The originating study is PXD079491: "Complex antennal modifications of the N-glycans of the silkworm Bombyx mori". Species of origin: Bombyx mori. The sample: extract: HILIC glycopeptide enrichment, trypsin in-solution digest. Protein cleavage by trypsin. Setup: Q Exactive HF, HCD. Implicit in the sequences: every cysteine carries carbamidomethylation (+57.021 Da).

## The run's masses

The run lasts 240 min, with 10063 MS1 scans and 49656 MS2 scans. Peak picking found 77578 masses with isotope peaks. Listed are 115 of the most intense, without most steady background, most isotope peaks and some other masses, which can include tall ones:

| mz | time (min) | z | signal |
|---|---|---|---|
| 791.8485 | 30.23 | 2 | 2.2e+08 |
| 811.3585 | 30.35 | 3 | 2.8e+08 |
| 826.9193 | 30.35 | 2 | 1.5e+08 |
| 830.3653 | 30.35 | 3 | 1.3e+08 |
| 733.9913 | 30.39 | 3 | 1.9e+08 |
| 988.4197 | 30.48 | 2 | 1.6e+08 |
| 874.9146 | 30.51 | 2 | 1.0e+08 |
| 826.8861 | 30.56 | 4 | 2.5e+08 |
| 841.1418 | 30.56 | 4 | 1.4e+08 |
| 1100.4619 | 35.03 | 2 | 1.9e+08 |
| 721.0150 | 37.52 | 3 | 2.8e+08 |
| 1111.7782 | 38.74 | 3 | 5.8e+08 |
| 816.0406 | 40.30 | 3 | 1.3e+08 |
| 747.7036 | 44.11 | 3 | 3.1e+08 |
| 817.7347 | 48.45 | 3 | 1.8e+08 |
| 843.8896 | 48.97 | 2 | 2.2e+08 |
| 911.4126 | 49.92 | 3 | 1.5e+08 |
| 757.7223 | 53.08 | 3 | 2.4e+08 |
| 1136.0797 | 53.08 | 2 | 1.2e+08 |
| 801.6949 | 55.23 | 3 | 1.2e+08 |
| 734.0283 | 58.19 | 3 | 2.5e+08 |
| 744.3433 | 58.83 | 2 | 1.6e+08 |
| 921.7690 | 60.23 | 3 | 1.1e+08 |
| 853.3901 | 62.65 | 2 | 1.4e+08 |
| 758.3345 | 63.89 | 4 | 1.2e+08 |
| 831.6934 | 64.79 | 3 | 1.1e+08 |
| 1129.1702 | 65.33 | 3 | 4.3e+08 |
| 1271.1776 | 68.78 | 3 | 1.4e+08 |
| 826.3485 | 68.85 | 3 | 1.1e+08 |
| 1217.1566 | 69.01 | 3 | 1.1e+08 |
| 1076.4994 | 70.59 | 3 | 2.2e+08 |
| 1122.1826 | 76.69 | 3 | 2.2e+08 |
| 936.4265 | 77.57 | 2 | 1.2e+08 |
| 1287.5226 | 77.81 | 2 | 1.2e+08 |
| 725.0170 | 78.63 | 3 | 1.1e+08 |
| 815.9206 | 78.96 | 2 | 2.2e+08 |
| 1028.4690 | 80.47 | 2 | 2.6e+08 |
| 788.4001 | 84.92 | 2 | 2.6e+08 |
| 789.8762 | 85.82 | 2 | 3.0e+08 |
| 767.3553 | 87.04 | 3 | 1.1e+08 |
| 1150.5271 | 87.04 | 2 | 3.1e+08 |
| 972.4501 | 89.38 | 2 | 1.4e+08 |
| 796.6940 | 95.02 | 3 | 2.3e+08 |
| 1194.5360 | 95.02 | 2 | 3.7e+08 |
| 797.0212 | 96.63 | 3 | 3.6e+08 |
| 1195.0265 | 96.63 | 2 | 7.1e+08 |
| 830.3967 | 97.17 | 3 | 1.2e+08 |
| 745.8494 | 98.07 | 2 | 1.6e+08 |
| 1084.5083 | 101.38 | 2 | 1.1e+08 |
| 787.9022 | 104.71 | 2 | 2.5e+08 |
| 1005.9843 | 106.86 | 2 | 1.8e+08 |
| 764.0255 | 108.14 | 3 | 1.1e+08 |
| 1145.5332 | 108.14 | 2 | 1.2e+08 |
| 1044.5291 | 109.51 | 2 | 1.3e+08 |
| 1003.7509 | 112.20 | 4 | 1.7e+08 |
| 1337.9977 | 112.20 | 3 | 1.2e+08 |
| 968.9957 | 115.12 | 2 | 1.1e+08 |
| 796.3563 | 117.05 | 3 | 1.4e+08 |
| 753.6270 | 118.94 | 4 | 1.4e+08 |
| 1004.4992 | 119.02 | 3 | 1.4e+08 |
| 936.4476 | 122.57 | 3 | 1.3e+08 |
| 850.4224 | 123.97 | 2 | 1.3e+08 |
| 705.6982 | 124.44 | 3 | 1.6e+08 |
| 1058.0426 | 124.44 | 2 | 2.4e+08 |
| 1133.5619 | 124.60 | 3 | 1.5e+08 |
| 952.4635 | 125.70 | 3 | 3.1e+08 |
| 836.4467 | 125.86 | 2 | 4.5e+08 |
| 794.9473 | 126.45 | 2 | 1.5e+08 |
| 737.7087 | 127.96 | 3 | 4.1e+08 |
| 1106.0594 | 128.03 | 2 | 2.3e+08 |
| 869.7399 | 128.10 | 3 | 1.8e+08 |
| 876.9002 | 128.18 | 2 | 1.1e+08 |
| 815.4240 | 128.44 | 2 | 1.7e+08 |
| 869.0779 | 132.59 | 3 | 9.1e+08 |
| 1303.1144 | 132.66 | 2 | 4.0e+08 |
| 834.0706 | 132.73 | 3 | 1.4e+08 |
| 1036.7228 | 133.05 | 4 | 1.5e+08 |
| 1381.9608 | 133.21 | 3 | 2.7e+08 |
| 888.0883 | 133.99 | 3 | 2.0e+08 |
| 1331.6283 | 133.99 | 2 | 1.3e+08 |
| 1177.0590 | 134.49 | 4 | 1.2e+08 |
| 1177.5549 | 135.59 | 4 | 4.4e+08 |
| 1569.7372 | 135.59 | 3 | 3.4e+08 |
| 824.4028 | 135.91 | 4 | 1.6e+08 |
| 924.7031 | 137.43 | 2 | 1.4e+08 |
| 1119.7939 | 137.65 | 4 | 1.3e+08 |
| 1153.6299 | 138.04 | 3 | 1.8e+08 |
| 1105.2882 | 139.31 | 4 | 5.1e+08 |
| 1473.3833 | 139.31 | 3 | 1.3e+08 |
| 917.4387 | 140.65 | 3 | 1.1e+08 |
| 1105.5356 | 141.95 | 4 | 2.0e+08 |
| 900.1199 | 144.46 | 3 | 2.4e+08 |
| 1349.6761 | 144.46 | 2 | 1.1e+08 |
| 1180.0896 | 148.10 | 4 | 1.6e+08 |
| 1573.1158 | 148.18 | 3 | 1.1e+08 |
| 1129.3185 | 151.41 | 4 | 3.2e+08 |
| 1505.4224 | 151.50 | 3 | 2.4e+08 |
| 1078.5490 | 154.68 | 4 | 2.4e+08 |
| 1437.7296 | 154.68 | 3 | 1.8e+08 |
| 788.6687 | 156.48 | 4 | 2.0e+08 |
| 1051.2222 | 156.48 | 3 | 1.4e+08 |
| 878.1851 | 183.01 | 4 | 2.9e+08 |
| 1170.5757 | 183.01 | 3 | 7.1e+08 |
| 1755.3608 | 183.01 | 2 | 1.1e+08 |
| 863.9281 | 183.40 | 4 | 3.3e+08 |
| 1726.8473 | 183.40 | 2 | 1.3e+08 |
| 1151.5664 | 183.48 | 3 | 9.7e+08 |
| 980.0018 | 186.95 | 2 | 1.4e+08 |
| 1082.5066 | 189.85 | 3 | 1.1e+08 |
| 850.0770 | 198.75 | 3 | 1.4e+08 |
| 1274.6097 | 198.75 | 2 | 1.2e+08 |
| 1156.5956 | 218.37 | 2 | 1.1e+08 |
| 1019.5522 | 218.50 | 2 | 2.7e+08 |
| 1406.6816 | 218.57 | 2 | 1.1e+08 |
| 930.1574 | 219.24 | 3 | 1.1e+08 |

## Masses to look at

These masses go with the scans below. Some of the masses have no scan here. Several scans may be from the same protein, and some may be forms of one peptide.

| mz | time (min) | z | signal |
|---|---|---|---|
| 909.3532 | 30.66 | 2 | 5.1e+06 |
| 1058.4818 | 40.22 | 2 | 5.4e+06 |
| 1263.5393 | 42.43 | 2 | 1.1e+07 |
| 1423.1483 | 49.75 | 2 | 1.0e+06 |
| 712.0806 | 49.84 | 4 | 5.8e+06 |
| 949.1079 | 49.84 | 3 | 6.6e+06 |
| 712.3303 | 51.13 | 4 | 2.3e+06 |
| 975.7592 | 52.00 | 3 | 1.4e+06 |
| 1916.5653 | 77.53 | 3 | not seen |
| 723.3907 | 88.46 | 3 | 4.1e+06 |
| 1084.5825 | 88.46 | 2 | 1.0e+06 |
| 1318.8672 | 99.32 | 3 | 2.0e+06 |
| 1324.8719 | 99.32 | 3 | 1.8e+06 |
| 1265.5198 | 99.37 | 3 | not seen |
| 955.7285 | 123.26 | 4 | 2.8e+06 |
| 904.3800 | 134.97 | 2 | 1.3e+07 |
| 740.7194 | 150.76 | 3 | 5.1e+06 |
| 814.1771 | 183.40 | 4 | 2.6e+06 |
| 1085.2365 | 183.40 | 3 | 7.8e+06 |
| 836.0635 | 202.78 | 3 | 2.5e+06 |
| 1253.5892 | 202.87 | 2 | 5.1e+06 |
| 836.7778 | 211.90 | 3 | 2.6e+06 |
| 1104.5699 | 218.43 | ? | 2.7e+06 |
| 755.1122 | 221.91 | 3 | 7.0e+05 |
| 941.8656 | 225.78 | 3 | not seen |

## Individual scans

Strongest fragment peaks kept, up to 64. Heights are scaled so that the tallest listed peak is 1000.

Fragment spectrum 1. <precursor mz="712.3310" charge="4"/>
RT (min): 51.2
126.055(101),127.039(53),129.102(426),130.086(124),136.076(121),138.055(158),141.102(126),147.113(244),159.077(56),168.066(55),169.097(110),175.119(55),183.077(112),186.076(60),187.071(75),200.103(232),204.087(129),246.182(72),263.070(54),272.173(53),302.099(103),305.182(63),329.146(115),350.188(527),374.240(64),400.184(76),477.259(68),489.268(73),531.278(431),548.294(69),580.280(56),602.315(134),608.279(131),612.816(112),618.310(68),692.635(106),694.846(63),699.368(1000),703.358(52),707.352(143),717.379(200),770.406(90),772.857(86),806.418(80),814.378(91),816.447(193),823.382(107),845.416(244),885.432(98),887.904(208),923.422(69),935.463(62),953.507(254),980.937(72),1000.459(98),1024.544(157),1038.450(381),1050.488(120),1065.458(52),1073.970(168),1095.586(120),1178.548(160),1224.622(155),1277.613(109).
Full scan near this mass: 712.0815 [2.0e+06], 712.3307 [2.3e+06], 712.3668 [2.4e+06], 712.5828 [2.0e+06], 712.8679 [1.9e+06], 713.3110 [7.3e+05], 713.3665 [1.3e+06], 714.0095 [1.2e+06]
Interpretation: LKENVEGDDSKEEATEADDAPAPESAK isolated at M+1
Assignment confidence: firm
Ions assigned: y1 = 147.113 | y3 = 305.182 | y5 = 531.278 | y6 = 602.315 | y7 = 699.368 | y7++ = 350.188 | b7 = 770.406 | b8 = 885.432 | b9 = 1000.459 | b14++ = 772.857 | b15++ = 823.382 | b16++ = 887.904 | b17++ = 923.422 | b18++ = 980.937 | b19++ = 1038.450 | b19+++ = 692.635 | b20++ = 1073.970 | y1-H2O = 129.102 | y1-NH3 = 130.086 | b15-H2O++ = 814.378 | b20-NH3++ = 1065.458 | int(AP-CO) = 141.102 | int(SA) = 159.077 | int(AP) = 169.097 | int(EG) = 187.071 | int(EGD) = 302.099 | int(NVEG) = 400.184

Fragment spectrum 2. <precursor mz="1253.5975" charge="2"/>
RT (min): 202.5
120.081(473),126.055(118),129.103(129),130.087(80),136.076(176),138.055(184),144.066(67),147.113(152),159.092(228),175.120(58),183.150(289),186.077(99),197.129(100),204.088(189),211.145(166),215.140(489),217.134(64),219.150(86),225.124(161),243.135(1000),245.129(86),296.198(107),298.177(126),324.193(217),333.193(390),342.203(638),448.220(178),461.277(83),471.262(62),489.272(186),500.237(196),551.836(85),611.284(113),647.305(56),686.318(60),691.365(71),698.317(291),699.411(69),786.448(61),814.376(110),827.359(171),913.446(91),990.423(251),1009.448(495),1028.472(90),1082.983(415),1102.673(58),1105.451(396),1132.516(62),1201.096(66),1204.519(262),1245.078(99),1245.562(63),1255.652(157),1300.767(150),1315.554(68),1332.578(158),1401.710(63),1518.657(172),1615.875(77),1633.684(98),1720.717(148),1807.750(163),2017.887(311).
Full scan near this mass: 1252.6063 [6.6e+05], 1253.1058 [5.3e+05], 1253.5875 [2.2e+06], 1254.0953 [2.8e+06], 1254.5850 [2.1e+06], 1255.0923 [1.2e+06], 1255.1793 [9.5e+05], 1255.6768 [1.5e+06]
Interpretation: ELVFPLSSDWQVDYESYDWK
Assignment confidence: firm
Ions assigned: y1 = 147.113 | y2 = 333.193 | y3 = 448.220 | y4 = 611.284 | y5 = 698.317 | y6 = 827.359 | y7 = 990.423 | y8 = 1105.451 | y9 = 1204.519 | y10 = 1332.578 | y11 = 1518.657 | y12 = 1633.684 | y13 = 1720.717 | y14 = 1807.750 | y16 = 2017.887 | y16++ = 1009.448 | y17++ = 1082.983 | y18++ = 1132.516 | b2 = 243.135 | b3 = 342.203 | b4 = 489.272 | b6 = 699.411 | b7 = 786.448 | b12 = 1401.710 | y1-H2O = 129.103 | y1-NH3 = 130.087 | y10-NH3 = 1315.554 | b2-H2O = 225.124 | b3-H2O = 324.193 | b4-H2O = 471.262 | a2 = 215.140 | a4 = 461.277 | p-NH3++ = 1245.078 | int(PL-CO) = 183.150 | int(PL) = 211.145 | int(FP-CO) = 217.134 | int(FP) = 245.129 | int(PLS) = 298.177 | int(PLSSD) = 500.237 | int(PLSSDW) = 686.318 | F immonium = 120.081 | Y immonium = 136.076 | W immonium = 159.092

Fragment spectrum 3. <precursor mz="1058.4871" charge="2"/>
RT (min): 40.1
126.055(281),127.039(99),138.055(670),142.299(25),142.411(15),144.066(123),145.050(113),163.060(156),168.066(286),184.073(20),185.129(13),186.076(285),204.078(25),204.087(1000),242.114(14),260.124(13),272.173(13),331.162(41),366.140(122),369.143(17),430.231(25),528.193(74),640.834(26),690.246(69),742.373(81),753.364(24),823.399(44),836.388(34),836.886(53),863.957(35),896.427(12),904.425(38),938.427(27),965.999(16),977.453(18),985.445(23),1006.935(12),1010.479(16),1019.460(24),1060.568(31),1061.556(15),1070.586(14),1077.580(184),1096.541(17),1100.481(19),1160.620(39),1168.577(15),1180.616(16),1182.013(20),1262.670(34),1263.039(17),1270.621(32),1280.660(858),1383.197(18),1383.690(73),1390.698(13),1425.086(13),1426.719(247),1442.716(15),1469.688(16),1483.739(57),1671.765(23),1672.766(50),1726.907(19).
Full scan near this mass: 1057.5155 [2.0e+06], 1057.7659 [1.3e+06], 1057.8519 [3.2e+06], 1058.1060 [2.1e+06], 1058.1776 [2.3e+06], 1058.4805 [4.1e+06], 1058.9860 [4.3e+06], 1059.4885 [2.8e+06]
Interpretation: no reliable match

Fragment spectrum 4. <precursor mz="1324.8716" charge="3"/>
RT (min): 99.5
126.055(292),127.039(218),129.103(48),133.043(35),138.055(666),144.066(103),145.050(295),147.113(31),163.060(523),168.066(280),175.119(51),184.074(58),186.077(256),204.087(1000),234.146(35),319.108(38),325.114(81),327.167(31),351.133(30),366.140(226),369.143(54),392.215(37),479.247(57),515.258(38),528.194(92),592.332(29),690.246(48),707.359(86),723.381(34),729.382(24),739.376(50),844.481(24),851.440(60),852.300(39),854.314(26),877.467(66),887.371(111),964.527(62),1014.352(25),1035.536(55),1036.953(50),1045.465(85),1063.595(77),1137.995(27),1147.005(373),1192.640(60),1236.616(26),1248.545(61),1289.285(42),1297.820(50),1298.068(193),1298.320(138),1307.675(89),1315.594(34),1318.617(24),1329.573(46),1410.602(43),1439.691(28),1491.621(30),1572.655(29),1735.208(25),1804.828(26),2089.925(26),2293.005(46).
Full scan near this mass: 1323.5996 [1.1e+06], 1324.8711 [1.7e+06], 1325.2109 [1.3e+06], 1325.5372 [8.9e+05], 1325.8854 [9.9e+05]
Interpretation: SACVCEFSNGTGIDLSSASK plus an N-glycan near 1882 Da; its composition is open, taking the precursor as the M+1 isotope peak
Assignment confidence: good
Ions assigned: y1 = 147.113 | y2 = 234.146 | y4 = 392.215 | y5 = 479.247 | y6 = 592.332 | y7 = 707.359 | y9 = 877.467 | y11 = 1035.536 | y13 = 1236.616 | b3 = 319.108 | b7 = 854.314 | y1-H2O = 129.103 | oxonium HexNAc fragment = 138.055 | oxonium HexNAc fragment = 144.066 | oxonium HexNAc-2H2O = 168.066 | oxonium HexNAc-H2O = 186.077 | oxonium HexNAc = 204.087 | oxonium HexHexNAc = 366.140 | oxonium Hex2HexNAc = 528.194 | Y0++ = 1045.465 | Y1++ = 1147.005 | Y2++ = 1248.545 | Y3++ = 1329.573 | Y4++ = 1410.602 | Y5++ = 1491.621 | Y0 = 2089.925 | Y1 = 2293.005 | C(cam) immonium = 133.043

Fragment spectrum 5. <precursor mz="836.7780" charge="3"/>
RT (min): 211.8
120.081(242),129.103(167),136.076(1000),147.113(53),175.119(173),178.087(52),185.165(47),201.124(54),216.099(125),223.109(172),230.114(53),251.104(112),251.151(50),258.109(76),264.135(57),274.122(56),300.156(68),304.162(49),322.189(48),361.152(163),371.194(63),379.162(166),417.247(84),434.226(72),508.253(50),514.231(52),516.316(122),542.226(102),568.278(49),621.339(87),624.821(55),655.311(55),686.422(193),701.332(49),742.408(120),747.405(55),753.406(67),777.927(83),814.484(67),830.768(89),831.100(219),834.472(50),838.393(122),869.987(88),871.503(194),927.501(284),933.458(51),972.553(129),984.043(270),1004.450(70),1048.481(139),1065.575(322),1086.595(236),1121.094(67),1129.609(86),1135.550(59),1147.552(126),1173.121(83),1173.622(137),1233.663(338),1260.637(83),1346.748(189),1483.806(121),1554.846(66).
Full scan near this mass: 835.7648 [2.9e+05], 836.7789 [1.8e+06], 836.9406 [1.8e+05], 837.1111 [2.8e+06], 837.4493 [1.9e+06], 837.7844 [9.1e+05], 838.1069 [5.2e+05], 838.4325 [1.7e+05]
Interpretation: YSQYIDALAHLFNTGQGIVLER
Assignment confidence: firm
Ions assigned: y1 = 175.119 | y2 = 304.162 | y3 = 417.247 | y4 = 516.316 | y6 = 686.422 | y7 = 814.484 | y8 = 871.503 | y9 = 972.553 | y10 = 1086.595 | y11 = 1233.663 | y12 = 1346.748 | y13 = 1483.806 | y13++ = 742.408 | y14 = 1554.846 | y14++ = 777.927 | y15++ = 834.472 | y16++ = 869.987 | y17++ = 927.501 | y18++ = 984.043 | y19++ = 1065.575 | y20++ = 1129.609 | y20+++ = 753.406 | y21++ = 1173.121 | b2 = 251.104 | b3 = 379.162 | b4 = 542.226 | b5 = 655.311 | y20-NH3++ = 1121.094 | b3-H2O = 361.152 | a2 = 223.109 | a4 = 514.231 | p-H2O+++ = 830.768 | p-NH3+++ = 831.100 | int(SQ) = 216.099 | int(HL) = 251.151 | int(IDA) = 300.156 | int(LAH) = 322.189 | int(DALA) = 371.194 | F immonium = 120.081 | Y immonium = 136.076 | y21++ isotope = 1173.622

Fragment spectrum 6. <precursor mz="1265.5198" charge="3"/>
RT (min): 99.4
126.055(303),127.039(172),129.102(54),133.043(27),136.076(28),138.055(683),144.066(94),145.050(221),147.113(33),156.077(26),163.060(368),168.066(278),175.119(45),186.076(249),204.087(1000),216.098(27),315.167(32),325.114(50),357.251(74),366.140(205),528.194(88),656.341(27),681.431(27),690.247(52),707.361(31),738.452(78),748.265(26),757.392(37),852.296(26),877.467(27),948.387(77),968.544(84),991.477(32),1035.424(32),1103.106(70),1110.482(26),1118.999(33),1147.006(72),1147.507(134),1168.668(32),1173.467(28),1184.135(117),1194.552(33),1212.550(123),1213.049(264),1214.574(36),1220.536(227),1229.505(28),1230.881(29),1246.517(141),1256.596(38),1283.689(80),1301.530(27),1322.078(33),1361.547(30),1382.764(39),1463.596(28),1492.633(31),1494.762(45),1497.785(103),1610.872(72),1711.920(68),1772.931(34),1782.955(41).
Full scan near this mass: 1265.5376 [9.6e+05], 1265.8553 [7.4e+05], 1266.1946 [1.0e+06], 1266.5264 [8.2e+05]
Interpretation: no reliable match

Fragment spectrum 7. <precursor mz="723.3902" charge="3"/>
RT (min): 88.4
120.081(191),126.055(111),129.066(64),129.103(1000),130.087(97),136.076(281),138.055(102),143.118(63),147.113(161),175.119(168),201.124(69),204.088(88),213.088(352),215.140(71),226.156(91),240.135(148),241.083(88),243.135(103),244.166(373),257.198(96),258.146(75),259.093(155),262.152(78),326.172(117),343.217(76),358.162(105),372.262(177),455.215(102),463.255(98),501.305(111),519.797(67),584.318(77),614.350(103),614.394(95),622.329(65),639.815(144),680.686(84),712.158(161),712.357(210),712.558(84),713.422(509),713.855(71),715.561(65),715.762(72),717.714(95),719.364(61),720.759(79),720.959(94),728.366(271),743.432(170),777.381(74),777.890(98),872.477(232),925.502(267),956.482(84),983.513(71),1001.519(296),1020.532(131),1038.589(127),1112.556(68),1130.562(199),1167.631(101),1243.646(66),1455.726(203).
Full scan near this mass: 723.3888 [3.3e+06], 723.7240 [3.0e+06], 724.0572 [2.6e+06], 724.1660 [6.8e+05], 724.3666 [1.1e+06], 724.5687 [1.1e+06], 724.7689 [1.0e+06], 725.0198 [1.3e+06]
Interpretation: KKEEVVPDLEEEELEKPK
Assignment confidence: firm
Ions assigned: y1 = 147.113 | y2 = 244.166 | y3 = 372.262 | y4 = 501.305 | y5 = 614.394 | y6 = 743.432 | y7 = 872.477 | y8 = 1001.519 | y9 = 1130.562 | y10 = 1243.646 | y10++ = 622.329 | y12 = 1455.726 | y12++ = 728.366 | y16++ = 956.482 | y17++ = 1020.532 | y17+++ = 680.686 | b2 = 257.198 | b2++ = 129.103 | b4++ = 258.146 | b5 = 614.350 | b6 = 713.422 | b8 = 925.502 | b8++ = 463.255 | b9 = 1038.589 | b9++ = 519.797 | b10 = 1167.631 | b10++ = 584.318 | b13++ = 777.890 | y1-NH3 = 130.087 | y2-H2O = 226.156 | y8-H2O = 983.513 | y9-H2O = 1112.556 | y12-H2O++ = 719.364 | p-NH3+++ = 717.714 | int(PD) = 213.088 | int(LE-CO) = 215.140 | int(EE-H2O) = 241.083 | int(LE) = 243.135 | int(EE) = 259.093 | int(PDL) = 326.172 | int(EEV) = 358.162 | int(PDLE) = 455.215

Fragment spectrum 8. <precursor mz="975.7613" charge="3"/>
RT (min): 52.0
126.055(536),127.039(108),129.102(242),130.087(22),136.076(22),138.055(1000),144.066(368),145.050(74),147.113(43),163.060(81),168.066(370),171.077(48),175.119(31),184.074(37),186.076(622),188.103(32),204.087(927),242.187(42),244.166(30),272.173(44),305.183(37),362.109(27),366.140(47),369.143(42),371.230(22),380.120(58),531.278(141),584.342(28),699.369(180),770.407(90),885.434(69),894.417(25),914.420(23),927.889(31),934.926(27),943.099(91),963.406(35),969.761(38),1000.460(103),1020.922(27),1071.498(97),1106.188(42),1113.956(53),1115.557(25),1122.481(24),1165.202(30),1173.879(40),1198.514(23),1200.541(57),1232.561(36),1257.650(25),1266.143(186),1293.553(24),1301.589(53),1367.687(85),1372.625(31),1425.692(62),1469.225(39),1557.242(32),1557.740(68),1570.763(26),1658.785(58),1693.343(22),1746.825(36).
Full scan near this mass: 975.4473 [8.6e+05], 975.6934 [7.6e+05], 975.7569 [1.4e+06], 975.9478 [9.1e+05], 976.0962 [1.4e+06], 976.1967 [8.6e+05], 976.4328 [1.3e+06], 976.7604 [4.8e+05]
Interpretation: LKENVEGDDS(+79.97)KEEATEADDAPAPESAK
Assignment confidence: fair
Ions assigned: y1 = 147.113 | y3 = 305.183 | y5 = 531.278 | y7 = 699.369 | y11 = 1071.498 | y12 = 1200.541 | y13 = 1301.589 | y14 = 1372.625 | b2 = 242.187 | b3 = 371.230 | b5 = 584.342 | b7 = 770.407 | b8 = 885.434 | b9 = 1000.460 | b16++ = 927.889 | b17++ = 963.406 | b18++ = 1020.922 | b20++ = 1113.956 | y1-H2O = 129.102 | y1-NH3 = 130.087 | y22-H3PO4++ = 1122.481 | y25-H3PO4++ = 1293.553 | b17-H3PO4++ = 914.420 | p-H3PO4+++ = 943.099 | p-H2O+++ = 969.761

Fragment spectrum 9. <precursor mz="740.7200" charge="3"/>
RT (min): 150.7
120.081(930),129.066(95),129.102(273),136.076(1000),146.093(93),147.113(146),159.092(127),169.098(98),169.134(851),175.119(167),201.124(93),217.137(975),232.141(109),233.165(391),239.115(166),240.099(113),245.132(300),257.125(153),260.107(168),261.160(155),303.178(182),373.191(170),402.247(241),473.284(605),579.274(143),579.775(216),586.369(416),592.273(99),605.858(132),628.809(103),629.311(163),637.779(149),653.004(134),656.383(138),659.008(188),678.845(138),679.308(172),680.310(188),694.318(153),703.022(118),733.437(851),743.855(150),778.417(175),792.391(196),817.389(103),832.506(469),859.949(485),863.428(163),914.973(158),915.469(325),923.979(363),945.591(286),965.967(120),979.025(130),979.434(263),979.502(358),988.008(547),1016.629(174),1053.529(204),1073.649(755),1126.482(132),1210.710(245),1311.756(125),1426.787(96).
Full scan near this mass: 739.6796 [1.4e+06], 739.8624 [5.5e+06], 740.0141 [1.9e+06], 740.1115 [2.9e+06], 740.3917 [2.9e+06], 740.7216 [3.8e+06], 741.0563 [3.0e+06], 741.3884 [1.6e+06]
Interpretation: IMQQYEDTHGALVFIAVAGR isolated at M+1
Assignment confidence: good
Ions assigned: y1 = 175.119 | y2 = 232.141 | y3 = 303.178 | y4 = 402.247 | y5 = 473.284 | y6 = 586.369 | y7 = 733.437 | y8 = 832.506 | y9 = 945.591 | y10 = 1016.629 | y11 = 1073.649 | y12 = 1210.710 | y12++ = 605.858 | y13 = 1311.756 | y13++ = 656.383 | y14 = 1426.787 | y15++ = 778.417 | y16++ = 859.949 | y17++ = 923.979 | y18++ = 988.008 | y18+++ = 659.008 | y19++ = 1053.529 | b2 = 245.132 | b3 = 373.191 | b11++ = 637.779 | b12++ = 694.318 | b13++ = 743.855 | b14++ = 817.389 | y17-H2O++ = 914.973 | y17-NH3++ = 915.469 | y18-NH3++ = 979.502 | a2 = 217.137 | int(GA) = 129.066 | int(FI-CO) = 233.165 | int(TH) = 239.115 | int(QQ) = 257.125 | int(MQ) = 260.107 | int(FI) = 261.160 | F immonium = 120.081 | Y immonium = 136.076
Likely co-fragmented peptide: LYGHSHFISDVVLSSDGNYALSGSWDK (4+, m/z 739.36): y1 = 147.113 | y5 = 592.273 | y6 = 679.308 | y7 = 792.391 | y8 = 863.428

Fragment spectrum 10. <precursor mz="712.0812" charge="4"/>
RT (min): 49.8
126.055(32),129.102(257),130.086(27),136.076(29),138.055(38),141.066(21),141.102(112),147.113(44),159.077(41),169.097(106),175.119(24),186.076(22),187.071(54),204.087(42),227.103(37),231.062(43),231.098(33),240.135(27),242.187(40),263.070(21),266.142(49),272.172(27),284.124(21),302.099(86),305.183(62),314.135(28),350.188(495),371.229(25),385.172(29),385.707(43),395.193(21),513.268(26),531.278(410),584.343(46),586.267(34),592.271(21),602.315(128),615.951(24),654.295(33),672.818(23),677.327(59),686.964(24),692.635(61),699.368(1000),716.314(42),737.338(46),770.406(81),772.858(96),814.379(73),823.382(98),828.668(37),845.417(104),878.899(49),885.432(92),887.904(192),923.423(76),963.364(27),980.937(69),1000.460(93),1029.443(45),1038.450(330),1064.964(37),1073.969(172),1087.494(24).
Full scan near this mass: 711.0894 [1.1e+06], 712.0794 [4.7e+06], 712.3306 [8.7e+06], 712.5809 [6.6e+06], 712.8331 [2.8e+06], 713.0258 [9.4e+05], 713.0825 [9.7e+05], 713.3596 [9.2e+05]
Interpretation: LKENVEGDDSKEEATEADDAPAPESAK
Assignment confidence: firm
Ions assigned: y1 = 147.113 | y3 = 305.183 | y5 = 531.278 | y5++ = 266.142 | y6 = 602.315 | y7 = 699.368 | y7++ = 350.188 | b2 = 242.187 | b3 = 371.229 | b5 = 584.343 | b7 = 770.406 | b7++ = 385.707 | b8 = 885.432 | b9 = 1000.460 | b10 = 1087.494 | b12++ = 672.818 | b13++ = 737.338 | b14++ = 772.858 | b15++ = 823.382 | b16++ = 887.904 | b16+++ = 592.271 | b17++ = 923.423 | b17+++ = 615.951 | b18++ = 980.937 | b18+++ = 654.295 | b19++ = 1038.450 | b19+++ = 692.635 | b20++ = 1073.969 | b20+++ = 716.314 | y1-H2O = 129.102 | y1-NH3 = 130.086 | y5-H2O = 513.268 | b15-H2O++ = 814.379 | b16-H2O++ = 878.899 | b19-H2O++ = 1029.443 | b20-H2O++ = 1064.964 | int(SA-H2O) = 141.066 | int(AP-CO) = 141.102 | int(SA) = 159.077 | int(AP) = 169.097 | int(EG) = 187.071 | int(PE) = 227.103 | int(DD) = 231.062 | int(TE) = 231.098 | int(APA) = 240.135 | int(DAP) = 284.124 | int(EGD) = 302.099 | int(PES) = 314.135 | int(APES) = 385.172 | int(PAPE) = 395.193

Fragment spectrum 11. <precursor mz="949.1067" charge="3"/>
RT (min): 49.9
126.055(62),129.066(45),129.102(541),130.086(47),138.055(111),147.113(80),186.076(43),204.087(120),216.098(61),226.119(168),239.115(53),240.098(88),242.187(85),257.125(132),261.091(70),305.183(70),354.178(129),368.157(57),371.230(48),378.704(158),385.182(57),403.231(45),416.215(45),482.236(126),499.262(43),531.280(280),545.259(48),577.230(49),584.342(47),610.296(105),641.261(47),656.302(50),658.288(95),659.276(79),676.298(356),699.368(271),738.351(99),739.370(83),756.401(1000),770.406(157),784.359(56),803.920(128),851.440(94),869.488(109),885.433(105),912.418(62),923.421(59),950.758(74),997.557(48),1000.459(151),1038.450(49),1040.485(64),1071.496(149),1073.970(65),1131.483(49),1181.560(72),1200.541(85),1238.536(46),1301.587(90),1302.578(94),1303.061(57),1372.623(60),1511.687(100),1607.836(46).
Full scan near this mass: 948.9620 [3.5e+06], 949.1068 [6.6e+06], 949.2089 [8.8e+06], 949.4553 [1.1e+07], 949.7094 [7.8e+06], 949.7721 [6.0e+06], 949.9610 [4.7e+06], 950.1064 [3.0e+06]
Same neutral mass as scan 10, at another charge and at about the same time. Recurring here: that scan's b9, b17++, b19++, b20++, y1, y3, y5 and y7.
Interpretation: LKENVEGDDSKEEATEADDAPAPESAK
Assignment confidence: firm
Ions assigned: y1 = 147.113 | y3 = 305.183 | y5 = 531.280 | y7 = 699.368 | y11 = 1071.496 | y12 = 1200.541 | y13 = 1301.587 | y14 = 1372.623 | y22++ = 1131.483 | b2 = 242.187 | b3 = 371.230 | b5 = 584.342 | b7 = 770.406 | b8 = 885.433 | b9 = 1000.459 | b17++ = 923.421 | b19++ = 1038.450 | b20++ = 1073.970 | y1-H2O = 129.102 | y1-NH3 = 130.086 | y4-H2O = 416.215
Likely co-fragmented peptide: METTNVPQSTNQQQQSQQQPQQQQQIPQQQQK (4+, m/z 948.96): b2 = 261.091 | y3 = 403.231 | b5 = 577.230 | b6 = 676.298 | y6 = 756.401 | y7 = 869.488

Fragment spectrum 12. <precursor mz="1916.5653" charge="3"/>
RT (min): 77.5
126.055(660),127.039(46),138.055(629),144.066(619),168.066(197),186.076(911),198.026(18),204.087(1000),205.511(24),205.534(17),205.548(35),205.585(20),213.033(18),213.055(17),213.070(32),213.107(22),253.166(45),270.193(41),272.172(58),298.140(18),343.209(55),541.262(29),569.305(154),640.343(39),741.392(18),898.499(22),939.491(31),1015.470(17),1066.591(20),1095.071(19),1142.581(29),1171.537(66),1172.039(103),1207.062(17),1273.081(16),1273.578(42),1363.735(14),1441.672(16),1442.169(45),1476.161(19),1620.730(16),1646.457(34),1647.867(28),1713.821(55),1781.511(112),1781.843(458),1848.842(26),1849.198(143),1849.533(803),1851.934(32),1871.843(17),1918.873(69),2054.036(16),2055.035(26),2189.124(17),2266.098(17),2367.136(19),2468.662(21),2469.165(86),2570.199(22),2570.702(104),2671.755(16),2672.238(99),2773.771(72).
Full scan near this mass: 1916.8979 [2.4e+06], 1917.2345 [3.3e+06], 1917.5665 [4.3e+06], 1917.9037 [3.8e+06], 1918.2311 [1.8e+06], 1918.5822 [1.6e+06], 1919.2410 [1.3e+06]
Interpretation: unknown

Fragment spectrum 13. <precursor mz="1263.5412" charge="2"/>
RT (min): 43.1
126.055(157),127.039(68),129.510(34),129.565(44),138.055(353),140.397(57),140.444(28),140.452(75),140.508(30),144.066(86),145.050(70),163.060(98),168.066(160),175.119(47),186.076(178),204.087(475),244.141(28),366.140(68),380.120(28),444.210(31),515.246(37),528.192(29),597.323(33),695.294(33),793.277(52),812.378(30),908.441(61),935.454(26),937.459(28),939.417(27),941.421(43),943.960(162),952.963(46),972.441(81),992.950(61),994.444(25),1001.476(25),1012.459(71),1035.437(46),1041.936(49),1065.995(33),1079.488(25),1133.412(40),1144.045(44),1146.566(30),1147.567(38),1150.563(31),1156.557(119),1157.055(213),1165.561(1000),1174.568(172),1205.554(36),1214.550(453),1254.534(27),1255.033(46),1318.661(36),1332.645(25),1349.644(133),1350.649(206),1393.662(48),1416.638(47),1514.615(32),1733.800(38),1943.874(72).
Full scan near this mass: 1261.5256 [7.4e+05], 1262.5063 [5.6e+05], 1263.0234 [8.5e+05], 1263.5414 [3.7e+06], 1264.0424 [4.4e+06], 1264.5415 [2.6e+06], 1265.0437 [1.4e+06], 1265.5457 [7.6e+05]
Interpretation: no reliable match

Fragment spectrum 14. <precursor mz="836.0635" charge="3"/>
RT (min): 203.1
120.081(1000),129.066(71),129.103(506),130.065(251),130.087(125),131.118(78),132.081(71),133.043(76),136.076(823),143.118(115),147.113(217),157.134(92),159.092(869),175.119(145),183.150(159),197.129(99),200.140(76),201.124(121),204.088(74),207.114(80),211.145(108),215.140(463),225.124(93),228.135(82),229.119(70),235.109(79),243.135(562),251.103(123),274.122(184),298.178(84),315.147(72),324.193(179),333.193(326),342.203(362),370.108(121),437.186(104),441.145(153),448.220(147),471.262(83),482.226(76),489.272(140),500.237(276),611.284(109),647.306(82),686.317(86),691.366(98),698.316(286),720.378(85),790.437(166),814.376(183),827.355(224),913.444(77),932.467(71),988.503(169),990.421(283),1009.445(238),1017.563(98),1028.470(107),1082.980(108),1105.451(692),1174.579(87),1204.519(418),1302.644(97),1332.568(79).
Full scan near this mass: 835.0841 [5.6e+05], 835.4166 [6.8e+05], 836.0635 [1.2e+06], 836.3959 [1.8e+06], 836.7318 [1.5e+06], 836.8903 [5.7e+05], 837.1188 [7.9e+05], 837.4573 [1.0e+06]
Same neutral mass as scan 2, in a different charge state. Recurring here: scan 2's y5, y6, y7, y8, y9, y10, y16++ and y17++.
Interpretation: ELVFPLSSDWQVDYESYDWK
Assignment confidence: firm
Ions assigned: y1 = 147.113 | y2 = 333.193 | y3 = 448.220 | y4 = 611.284 | y5 = 698.316 | y6 = 827.355 | y7 = 990.421 | y8 = 1105.451 | y9 = 1204.519 | y10 = 1332.568 | y16++ = 1009.445 | y17++ = 1082.980 | b2 = 243.135 | b3 = 342.203 | b4 = 489.272 | b9 = 988.503 | b10 = 1174.579 | b11 = 1302.644 | y1-H2O = 129.103 | y1-NH3 = 130.087 | b2-H2O = 225.124 | b3-H2O = 324.193 | b4-H2O = 471.262 | a2 = 215.140 | int(PL-CO) = 183.150 | int(QV-CO) = 200.140 | int(LS) = 201.124 | int(PL) = 211.145 | int(QV) = 228.135 | int(SY) = 251.103 | int(PLS) = 298.178 | int(WQ) = 315.147 | int(PLSSD) = 500.237 | int(PLSSDW) = 686.317 | F immonium = 120.081 | Y immonium = 136.076 | W immonium = 159.092

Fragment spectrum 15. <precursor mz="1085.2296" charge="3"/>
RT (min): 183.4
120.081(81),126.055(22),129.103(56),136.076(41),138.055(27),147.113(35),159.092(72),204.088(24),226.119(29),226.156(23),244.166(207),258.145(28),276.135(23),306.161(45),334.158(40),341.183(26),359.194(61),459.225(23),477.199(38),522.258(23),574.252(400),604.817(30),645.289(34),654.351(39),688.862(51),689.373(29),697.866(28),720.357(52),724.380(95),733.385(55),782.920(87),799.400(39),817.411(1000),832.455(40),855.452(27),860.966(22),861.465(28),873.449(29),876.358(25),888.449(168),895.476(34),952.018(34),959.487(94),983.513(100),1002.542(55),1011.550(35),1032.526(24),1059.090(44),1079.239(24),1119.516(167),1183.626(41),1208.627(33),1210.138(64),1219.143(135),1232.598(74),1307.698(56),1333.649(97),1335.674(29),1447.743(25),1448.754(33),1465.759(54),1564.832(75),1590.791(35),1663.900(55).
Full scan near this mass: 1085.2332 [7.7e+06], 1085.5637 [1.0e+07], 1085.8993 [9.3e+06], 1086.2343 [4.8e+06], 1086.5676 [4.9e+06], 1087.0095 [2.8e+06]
Interpretation: WFLTVAHQPQVSAVVGSLTLCAAPPTYDPK
Assignment confidence: firm
Ions assigned: y1 = 147.113 | y2 = 244.166 | y3 = 359.194 | y4 = 522.258 | y6 = 720.357 | y7 = 817.411 | y8 = 888.449 | y9 = 959.487 | y10 = 1119.516 | y11 = 1232.598 | y12 = 1333.649 | y15 = 1590.791 | b2 = 334.158 | b7 = 855.452 | b8 = 983.513 | b10 = 1208.627 | b10++ = 604.817 | b11 = 1307.698 | b11++ = 654.351 | b12++ = 697.866 | b13 = 1465.759 | b13++ = 733.385 | b14 = 1564.832 | b14++ = 782.920 | b15 = 1663.900 | b15++ = 832.455 | b16++ = 860.966 | b19++ = 1011.550 | b22++ = 1183.626 | b23++ = 1219.143 | y1-H2O = 129.103 | y2-H2O = 226.156 | y3-H2O = 341.183 | y7-H2O = 799.400 | b12-H2O++ = 688.862 | b13-H2O = 1447.743 | b13-H2O++ = 724.380 | b17-H2O++ = 895.476 | b18-H2O++ = 952.018 | b19-H2O++ = 1002.542 | b20-H2O++ = 1059.090 | b23-H2O++ = 1210.138 | a2 = 306.161 | int(QP) = 226.119 | int(VSA) = 258.145 | int(PPTY) = 459.225 | int(PTYD) = 477.199 | int(PPTYD) = 574.252 | F immonium = 120.081 | Y immonium = 136.076 | W immonium = 159.092 | b16++ isotope = 861.465 | b13-H2O isotope = 1448.754

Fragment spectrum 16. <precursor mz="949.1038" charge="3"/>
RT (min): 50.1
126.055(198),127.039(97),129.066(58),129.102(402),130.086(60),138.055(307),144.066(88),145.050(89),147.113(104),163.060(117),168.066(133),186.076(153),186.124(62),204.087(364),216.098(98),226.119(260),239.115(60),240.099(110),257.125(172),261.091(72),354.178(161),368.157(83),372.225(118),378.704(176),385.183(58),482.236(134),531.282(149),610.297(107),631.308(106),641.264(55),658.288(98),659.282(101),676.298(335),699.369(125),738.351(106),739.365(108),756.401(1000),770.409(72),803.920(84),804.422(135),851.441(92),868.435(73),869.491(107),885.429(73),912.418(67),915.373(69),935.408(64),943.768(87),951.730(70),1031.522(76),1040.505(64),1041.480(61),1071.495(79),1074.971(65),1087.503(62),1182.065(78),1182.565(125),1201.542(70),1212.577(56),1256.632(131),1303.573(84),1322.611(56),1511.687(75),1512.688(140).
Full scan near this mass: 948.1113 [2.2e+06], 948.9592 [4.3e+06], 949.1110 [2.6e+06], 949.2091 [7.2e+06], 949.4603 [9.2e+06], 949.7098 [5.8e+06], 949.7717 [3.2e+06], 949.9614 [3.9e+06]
Same neutral mass as scan 10, at another charge and at about the same time. The peaks in common include that scan's b7, b8, b10, y1, y5 and y7.
Interpretation: LKENVEGDDSKEEATEADDAPAPESAK
Assignment confidence: good
Ions assigned: y1 = 147.113 | y5 = 531.282 | y7 = 699.369 | y11 = 1071.495 | b7 = 770.409 | b8 = 885.429 | b10 = 1087.503 | y1-H2O = 129.102 | y1-NH3 = 130.086

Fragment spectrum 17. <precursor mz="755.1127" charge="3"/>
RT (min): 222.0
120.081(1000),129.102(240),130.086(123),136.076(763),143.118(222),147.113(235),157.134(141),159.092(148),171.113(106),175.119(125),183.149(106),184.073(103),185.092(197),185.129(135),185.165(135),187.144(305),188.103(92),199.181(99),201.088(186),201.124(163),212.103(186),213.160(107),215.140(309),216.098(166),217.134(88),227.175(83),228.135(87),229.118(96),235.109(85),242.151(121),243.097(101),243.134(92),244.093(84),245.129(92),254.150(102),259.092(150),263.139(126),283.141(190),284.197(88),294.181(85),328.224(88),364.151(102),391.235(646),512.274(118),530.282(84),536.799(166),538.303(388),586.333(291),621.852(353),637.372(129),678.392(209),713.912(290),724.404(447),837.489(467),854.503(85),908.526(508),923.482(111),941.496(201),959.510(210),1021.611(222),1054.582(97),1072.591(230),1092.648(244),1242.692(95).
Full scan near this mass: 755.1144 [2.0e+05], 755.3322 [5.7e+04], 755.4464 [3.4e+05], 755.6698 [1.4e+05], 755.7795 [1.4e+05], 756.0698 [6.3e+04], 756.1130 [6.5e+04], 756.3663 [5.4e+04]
Interpretation: TLLQTTETALVAIALSVFPFK
Assignment confidence: firm
Ions assigned: y1 = 147.113 | y2 = 294.181 | y3 = 391.235 | y4 = 538.303 | y5 = 637.372 | y6 = 724.404 | y7 = 837.489 | y8 = 908.526 | y9 = 1021.611 | y10 = 1092.648 | b2 = 215.140 | b3 = 328.224 | b9 = 959.510 | b10 = 1072.591 | b12 = 1242.692 | y1-H2O = 129.102 | y1-NH3 = 130.086 | b9-H2O = 941.496 | b10-H2O = 1054.582 | a2 = 187.144 | int(VA-CO) = 143.118 | int(AL-CO) = 157.134 | int(VA) = 171.113 | int(AL) = 185.129 | int(LV-CO) = 185.165 | int(LL-CO) = 199.181 | int(LS) = 201.124 | int(LV) = 213.160 | int(FP-CO) = 217.134 | int(LL) = 227.175 | int(LQ) = 242.151 | int(FP) = 245.129 | int(ALV) = 284.197 | F immonium = 120.081

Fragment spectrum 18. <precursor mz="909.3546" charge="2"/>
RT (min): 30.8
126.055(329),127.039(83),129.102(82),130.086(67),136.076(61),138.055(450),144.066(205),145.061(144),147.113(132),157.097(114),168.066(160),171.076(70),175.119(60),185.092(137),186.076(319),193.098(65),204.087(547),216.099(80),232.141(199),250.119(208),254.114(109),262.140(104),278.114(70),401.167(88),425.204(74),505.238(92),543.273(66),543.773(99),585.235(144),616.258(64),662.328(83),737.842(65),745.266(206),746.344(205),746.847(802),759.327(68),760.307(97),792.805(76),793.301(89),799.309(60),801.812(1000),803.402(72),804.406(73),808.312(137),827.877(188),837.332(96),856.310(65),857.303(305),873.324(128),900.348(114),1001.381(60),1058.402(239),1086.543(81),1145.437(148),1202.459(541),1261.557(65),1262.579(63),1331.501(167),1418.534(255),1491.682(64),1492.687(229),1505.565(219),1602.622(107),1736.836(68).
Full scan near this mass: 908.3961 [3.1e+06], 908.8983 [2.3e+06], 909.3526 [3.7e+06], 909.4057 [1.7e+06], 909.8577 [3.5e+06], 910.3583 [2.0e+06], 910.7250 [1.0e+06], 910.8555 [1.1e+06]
Interpretation: SGAPSSEGSGQQCCYDK
Assignment confidence: firm
Ions assigned: y1 = 147.113 | y2 = 262.140 | y3 = 425.204 | y4 = 585.235 | y5 = 745.266 | y6 = 873.324 | y7 = 1001.381 | y8 = 1058.402 | y9 = 1145.437 | y10 = 1202.459 | y11 = 1331.501 | y12 = 1418.534 | y13 = 1505.565 | y14 = 1602.622 | y14++ = 801.812 | y15++ = 837.332 | b2 = 145.061 | b3 = 216.099 | b7 = 616.258 | b9 = 760.307 | y1-H2O = 129.102 | y1-NH3 = 130.086 | y14-H2O++ = 792.805 | y14-NH3++ = 793.301 | p-H2O++ = 900.348 | int(PS-CO) = 157.097 | int(PS) = 185.092 | int(PSSE) = 401.167 | Y immonium = 136.076

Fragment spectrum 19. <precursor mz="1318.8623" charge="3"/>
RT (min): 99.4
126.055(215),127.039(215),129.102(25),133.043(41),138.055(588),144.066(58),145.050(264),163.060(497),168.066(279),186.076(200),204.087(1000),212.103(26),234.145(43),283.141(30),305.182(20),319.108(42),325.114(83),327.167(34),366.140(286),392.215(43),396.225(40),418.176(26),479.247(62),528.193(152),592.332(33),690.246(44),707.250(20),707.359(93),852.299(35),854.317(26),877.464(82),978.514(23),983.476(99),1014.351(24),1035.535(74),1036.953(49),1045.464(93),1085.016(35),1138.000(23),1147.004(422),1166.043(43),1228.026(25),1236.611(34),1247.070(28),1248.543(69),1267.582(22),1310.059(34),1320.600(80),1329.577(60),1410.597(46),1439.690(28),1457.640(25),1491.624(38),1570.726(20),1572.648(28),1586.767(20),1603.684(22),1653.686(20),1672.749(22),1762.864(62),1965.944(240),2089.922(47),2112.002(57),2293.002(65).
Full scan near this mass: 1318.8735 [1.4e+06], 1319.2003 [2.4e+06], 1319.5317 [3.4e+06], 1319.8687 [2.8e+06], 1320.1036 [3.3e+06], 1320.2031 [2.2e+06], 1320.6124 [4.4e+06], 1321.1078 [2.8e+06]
Interpretation: SACVCEFSN(+1864.63)GTGIDLSSASK
Assignment confidence: good
Ions assigned: y2 = 234.145 | y3 = 305.182 | y4 = 392.215 | y5 = 479.247 | y6 = 592.332 | y7 = 707.359 | y9 = 877.464 | y10 = 978.514 | y11 = 1035.535 | y13 = 1236.611 | y16 = 1672.749 | b3 = 319.108 | b4 = 418.176 | b6 = 707.250 | b7 = 854.317 | y1-H2O = 129.102 | oxonium HexNAc fragment = 138.055 | oxonium HexNAc fragment = 144.066 | oxonium HexNAc-2H2O = 168.066 | oxonium HexNAc-H2O = 186.076 | oxonium HexNAc = 204.087 | oxonium HexHexNAc = 366.140 | oxonium Hex2HexNAc = 528.193 | Y0++ = 1045.464 | Y1++ = 1147.004 | Y2++ = 1248.543 | Y3++ = 1329.577 | Y4++ = 1410.597 | Y5++ = 1491.624 | Y0 = 2089.922 | Y1 = 2293.002 | C(cam) immonium = 133.043

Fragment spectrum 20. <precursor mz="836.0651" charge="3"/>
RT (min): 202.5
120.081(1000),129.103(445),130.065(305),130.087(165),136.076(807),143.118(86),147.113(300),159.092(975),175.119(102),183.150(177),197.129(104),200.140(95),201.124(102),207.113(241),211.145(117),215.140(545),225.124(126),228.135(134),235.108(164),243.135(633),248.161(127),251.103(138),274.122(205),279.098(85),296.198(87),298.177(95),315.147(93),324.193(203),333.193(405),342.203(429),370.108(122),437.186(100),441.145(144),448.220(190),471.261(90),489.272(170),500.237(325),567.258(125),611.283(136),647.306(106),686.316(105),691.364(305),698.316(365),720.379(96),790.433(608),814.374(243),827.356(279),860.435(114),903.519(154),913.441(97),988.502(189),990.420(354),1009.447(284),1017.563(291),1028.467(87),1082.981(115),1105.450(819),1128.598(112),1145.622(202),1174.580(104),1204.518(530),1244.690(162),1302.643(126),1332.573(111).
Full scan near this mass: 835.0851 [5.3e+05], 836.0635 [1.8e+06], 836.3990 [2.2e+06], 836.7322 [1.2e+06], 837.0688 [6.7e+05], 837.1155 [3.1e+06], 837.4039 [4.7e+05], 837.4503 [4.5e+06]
The same precursor as scan 14. Recurring here: that scan's y5, y6, y7, y8, y9, y10, y16++ and y17++.
Interpretation: ELVFPLSSDWQVDYESYDWK
Assignment confidence: firm
Ions assigned: y1 = 147.113 | y2 = 333.193 | y3 = 448.220 | y4 = 611.283 | y5 = 698.316 | y6 = 827.356 | y7 = 990.420 | y8 = 1105.450 | y9 = 1204.518 | y10 = 1332.573 | y16++ = 1009.447 | y17++ = 1082.981 | b2 = 243.135 | b3 = 342.203 | b4 = 489.272 | b9 = 988.502 | b10 = 1174.580 | b11 = 1302.643 | y1-H2O = 129.103 | y1-NH3 = 130.087 | b2-H2O = 225.124 | b3-H2O = 324.193 | b4-H2O = 471.261 | a2 = 215.140 | int(PL-CO) = 183.150 | int(QV-CO) = 200.140 | int(LS) = 201.124 | int(PL) = 211.145 | int(QV) = 228.135 | int(SY) = 251.103 | int(DY) = 279.098 | int(PLS) = 298.177 | int(WQ) = 315.147 | int(PLSSD) = 500.237 | int(PLSSDW) = 686.316 | F immonium = 120.081 | Y immonium = 136.076 | W immonium = 159.092

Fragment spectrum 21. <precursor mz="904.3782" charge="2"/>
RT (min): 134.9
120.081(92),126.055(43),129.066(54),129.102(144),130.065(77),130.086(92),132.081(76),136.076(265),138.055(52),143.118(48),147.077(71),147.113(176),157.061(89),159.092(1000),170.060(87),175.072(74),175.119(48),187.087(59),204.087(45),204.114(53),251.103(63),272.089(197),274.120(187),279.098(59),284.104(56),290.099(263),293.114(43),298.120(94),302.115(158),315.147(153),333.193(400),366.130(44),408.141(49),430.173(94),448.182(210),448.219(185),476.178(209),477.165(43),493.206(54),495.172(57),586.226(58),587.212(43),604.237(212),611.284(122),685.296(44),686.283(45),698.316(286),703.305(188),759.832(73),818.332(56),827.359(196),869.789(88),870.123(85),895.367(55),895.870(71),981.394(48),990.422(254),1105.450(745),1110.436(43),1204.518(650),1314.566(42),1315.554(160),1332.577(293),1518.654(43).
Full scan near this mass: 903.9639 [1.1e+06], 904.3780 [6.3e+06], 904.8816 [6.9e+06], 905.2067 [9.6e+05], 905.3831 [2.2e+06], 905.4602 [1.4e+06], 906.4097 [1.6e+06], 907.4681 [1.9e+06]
Relative to scan 14, this peptide measures about 698.43 Da lighter. The peaks in common include that scan's y3, y4, y5, y6, y7, y8, y9 and y10.
Interpretation: SSDWQVDYESYDWK
Assignment confidence: firm
Ions assigned: y1 = 147.113 | y2 = 333.193 | y3 = 448.219 | y4 = 611.284 | y5 = 698.316 | y6 = 827.359 | y7 = 990.422 | y8 = 1105.450 | y9 = 1204.518 | y10 = 1332.577 | y11 = 1518.654 | y11++ = 759.832 | b2 = 175.072 | b3 = 290.099 | b4 = 476.178 | b5 = 604.237 | b6 = 703.305 | b7 = 818.332 | b8 = 981.394 | b9 = 1110.436 | y1-H2O = 129.102 | y1-NH3 = 130.086 | y10-H2O = 1314.566 | y10-NH3 = 1315.554 | b2-H2O = 157.061 | b3-H2O = 272.089 | b5-H2O = 586.226 | b5-NH3 = 587.212 | b6-H2O = 685.296 | b6-NH3 = 686.283 | a2 = 147.077 | a4 = 448.182 | p-H2O++ = 895.367 | p-NH3++ = 895.870 | int(SY) = 251.103 | int(DW-CO) = 274.120 | int(DY) = 279.098 | int(YE) = 293.114 | int(DW) = 302.115 | int(WQ) = 315.147 | int(SYD) = 366.130 | int(DYE) = 408.141 | int(DWQ) = 430.173 | int(DYES) = 495.172 | Y immonium = 136.076 | W immonium = 159.092

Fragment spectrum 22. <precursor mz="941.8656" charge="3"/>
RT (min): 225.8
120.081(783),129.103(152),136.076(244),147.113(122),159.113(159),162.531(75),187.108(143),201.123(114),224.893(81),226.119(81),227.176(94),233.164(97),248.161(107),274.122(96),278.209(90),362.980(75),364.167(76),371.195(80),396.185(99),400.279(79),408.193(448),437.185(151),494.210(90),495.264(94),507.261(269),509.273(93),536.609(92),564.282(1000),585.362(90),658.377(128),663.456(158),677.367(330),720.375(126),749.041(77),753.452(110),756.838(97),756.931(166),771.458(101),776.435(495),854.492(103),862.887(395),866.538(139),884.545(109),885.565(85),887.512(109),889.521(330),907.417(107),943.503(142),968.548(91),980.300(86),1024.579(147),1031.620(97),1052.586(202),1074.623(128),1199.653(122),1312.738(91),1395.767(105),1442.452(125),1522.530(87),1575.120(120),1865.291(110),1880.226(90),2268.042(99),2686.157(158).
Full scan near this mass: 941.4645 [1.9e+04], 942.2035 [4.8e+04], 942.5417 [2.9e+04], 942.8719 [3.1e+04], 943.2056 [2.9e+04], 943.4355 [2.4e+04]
Interpretation: SVGSTLLIIFFSFVIFYLVLGVCTK
Assignment confidence: firm
Ions assigned: y1 = 147.113 | y2 = 248.161 | y3 = 408.193 | y4 = 507.261 | y5 = 564.282 | y6 = 677.367 | y7 = 776.435 | y8 = 889.521 | y9 = 1052.586 | y10 = 1199.653 | y11 = 1312.738 | b2 = 187.108 | b7 = 658.377 | b8 = 771.458 | b9 = 884.545 | b10 = 1031.620 | y1-H2O = 129.103 | b3-H2O = 226.119 | b8-H2O = 753.452 | b9-H2O = 866.538 | a2 = 159.113 | int(LL) = 227.176 | int(IFFS) = 495.264 | F immonium = 120.081 | Y immonium = 136.076

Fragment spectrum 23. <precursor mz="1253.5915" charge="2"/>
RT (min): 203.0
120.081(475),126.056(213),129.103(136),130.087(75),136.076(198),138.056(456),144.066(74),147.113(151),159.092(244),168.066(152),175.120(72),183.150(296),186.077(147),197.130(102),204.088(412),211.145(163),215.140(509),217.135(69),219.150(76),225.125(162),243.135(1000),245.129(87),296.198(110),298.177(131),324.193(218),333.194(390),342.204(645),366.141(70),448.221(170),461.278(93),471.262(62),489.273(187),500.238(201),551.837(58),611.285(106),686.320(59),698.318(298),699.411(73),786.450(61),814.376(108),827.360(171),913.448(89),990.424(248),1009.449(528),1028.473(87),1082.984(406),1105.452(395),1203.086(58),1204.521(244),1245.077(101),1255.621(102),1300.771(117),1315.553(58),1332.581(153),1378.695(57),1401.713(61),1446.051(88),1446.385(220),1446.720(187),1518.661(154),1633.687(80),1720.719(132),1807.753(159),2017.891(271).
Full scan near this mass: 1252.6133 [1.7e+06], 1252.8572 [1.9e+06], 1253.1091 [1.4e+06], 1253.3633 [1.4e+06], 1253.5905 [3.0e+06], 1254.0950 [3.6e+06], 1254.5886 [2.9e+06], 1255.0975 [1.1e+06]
Same neutral mass as scan 14, at another charge and at about the same time. Recurring here: scan 14's y5, y6, y7, y8, y9, y10, y16++ and y17++.
Interpretation: ELVFPLSSDWQVDYESYDWK
Assignment confidence: firm
Ions assigned: y1 = 147.113 | y2 = 333.194 | y3 = 448.221 | y4 = 611.285 | y5 = 698.318 | y6 = 827.360 | y7 = 990.424 | y8 = 1105.452 | y9 = 1204.521 | y10 = 1332.581 | y11 = 1518.661 | y12 = 1633.687 | y13 = 1720.719 | y14 = 1807.753 | y16 = 2017.891 | y16++ = 1009.449 | y17++ = 1082.984 | b2 = 243.135 | b3 = 342.204 | b4 = 489.273 | b6 = 699.411 | b7 = 786.450 | b12 = 1401.713 | y1-H2O = 129.103 | y1-NH3 = 130.087 | y10-NH3 = 1315.553 | b2-H2O = 225.125 | b3-H2O = 324.193 | b4-H2O = 471.262 | a2 = 215.140 | a4 = 461.278 | p-NH3++ = 1245.077 | int(PL-CO) = 183.150 | int(PL) = 211.145 | int(FP-CO) = 217.135 | int(FP) = 245.129 | int(PLS) = 298.177 | int(PLSSD) = 500.238 | int(PLSSDW) = 686.320 | F immonium = 120.081 | Y immonium = 136.076 | W immonium = 159.092

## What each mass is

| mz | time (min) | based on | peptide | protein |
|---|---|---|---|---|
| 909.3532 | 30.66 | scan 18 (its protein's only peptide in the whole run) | SGAPSSEGSGQQCCYDK | Protein mesh (H9JIQ1) (rests on one peptide) |
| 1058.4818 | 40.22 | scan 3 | unknown | - |
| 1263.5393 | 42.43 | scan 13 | unknown | - |
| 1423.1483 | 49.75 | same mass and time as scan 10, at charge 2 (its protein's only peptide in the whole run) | LKENVEGDDSKEEATEADDAPAPESAK | Cytokine-like nuclear factor N-PAC (A0A8R2QXN7) (rests on one peptide) |
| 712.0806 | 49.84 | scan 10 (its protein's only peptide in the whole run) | LKENVEGDDSKEEATEADDAPAPESAK | Cytokine-like nuclear factor N-PAC (A0A8R2QXN7) (rests on one peptide) |
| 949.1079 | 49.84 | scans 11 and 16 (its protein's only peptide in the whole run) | LKENVEGDDSKEEATEADDAPAPESAK | Cytokine-like nuclear factor N-PAC (A0A8R2QXN7) (rests on one peptide) |
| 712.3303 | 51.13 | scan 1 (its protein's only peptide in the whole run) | LKENVEGDDSKEEATEADDAPAPESAK isolated at M+1 | Cytokine-like nuclear factor N-PAC (A0A8R2QXN7) (rests on one peptide) |
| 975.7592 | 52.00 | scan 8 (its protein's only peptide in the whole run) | LKENVEGDDS(+79.97)KEEATEADDAPAPESAK (uncertain) | Cytokine-like nuclear factor N-PAC (A0A8R2QXN7), if the peptide is right (rests on one peptide) |
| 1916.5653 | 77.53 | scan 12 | unknown | - |
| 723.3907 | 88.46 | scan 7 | KKEEVVPDLEEEELEKPK | Elongation factor 1-gamma (A0A8R2DL95) |
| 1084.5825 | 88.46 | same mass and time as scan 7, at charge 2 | KKEEVVPDLEEEELEKPK | Elongation factor 1-gamma (A0A8R2DL95) |
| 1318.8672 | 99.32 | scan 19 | SACVCEFSN(+1864.63)GTGIDLSSASK | Cation-dependent mannose-6-phosphate receptor (A0A8R2ALS9) |
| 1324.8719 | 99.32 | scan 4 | SACVCEFSNGTGIDLSSASK, glycosylated (about 1882 Da of glycan, composition uncertain), taking the precursor as the M+1 isotope peak | Cation-dependent mannose-6-phosphate receptor (A0A8R2ALS9) |
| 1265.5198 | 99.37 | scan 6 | unknown | - |
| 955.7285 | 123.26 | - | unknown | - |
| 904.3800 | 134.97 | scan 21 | SSDWQVDYESYDWK | Elongation factor 1-gamma (A0A8R2DL95) |
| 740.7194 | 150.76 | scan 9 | IMQQYEDTHGALVFIAVAGR isolated at M+1 | Phosphoribosylaminoimidazole carboxylase (Q1HQ66) |
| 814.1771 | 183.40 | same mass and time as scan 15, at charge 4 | WFLTVAHQPQVSAVVGSLTLCAAPPTYDPK | Elongation factor 1-gamma (A0A8R2DL95) |
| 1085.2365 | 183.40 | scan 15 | WFLTVAHQPQVSAVVGSLTLCAAPPTYDPK | Elongation factor 1-gamma (A0A8R2DL95) |
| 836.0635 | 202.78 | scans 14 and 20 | ELVFPLSSDWQVDYESYDWK | Elongation factor 1-gamma (A0A8R2DL95) |
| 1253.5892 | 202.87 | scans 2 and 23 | ELVFPLSSDWQVDYESYDWK | Elongation factor 1-gamma (A0A8R2DL95) |
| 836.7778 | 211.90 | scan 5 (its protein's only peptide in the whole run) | YSQYIDALAHLFNTGQGIVLER | NADH dehydrogenase [ubiquinone] 1 alpha subcomplex subunit 10, mitochondrial (A0A8R2ALS2) (rests on one peptide) |
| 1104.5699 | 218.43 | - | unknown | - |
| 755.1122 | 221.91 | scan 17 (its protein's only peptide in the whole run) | TLLQTTETALVAIALSVFPFK | Mannosyltransferase (A0A8R1WHX9) (rests on one peptide) |
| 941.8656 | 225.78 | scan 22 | SVGSTLLIIFFSFVIFYLVLGVCTK | Cation-dependent mannose-6-phosphate receptor (A0A8R2ALS9) |

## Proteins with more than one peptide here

- Scans 2, 7, 14, 15, 20, 21 and 23: 4 peptides of Elongation factor 1-gamma (692391, A0A8R2DL95). These scans cover residues 233-262, 290-307 and 413-432 of its 468 residues.
- Scans 4, 19 and 22: 2 peptides of Cation-dependent mannose-6-phosphate receptor (101744659, A0A8R2ALS9). These scans cover residues 31-50 and 194-218 of its 275 residues.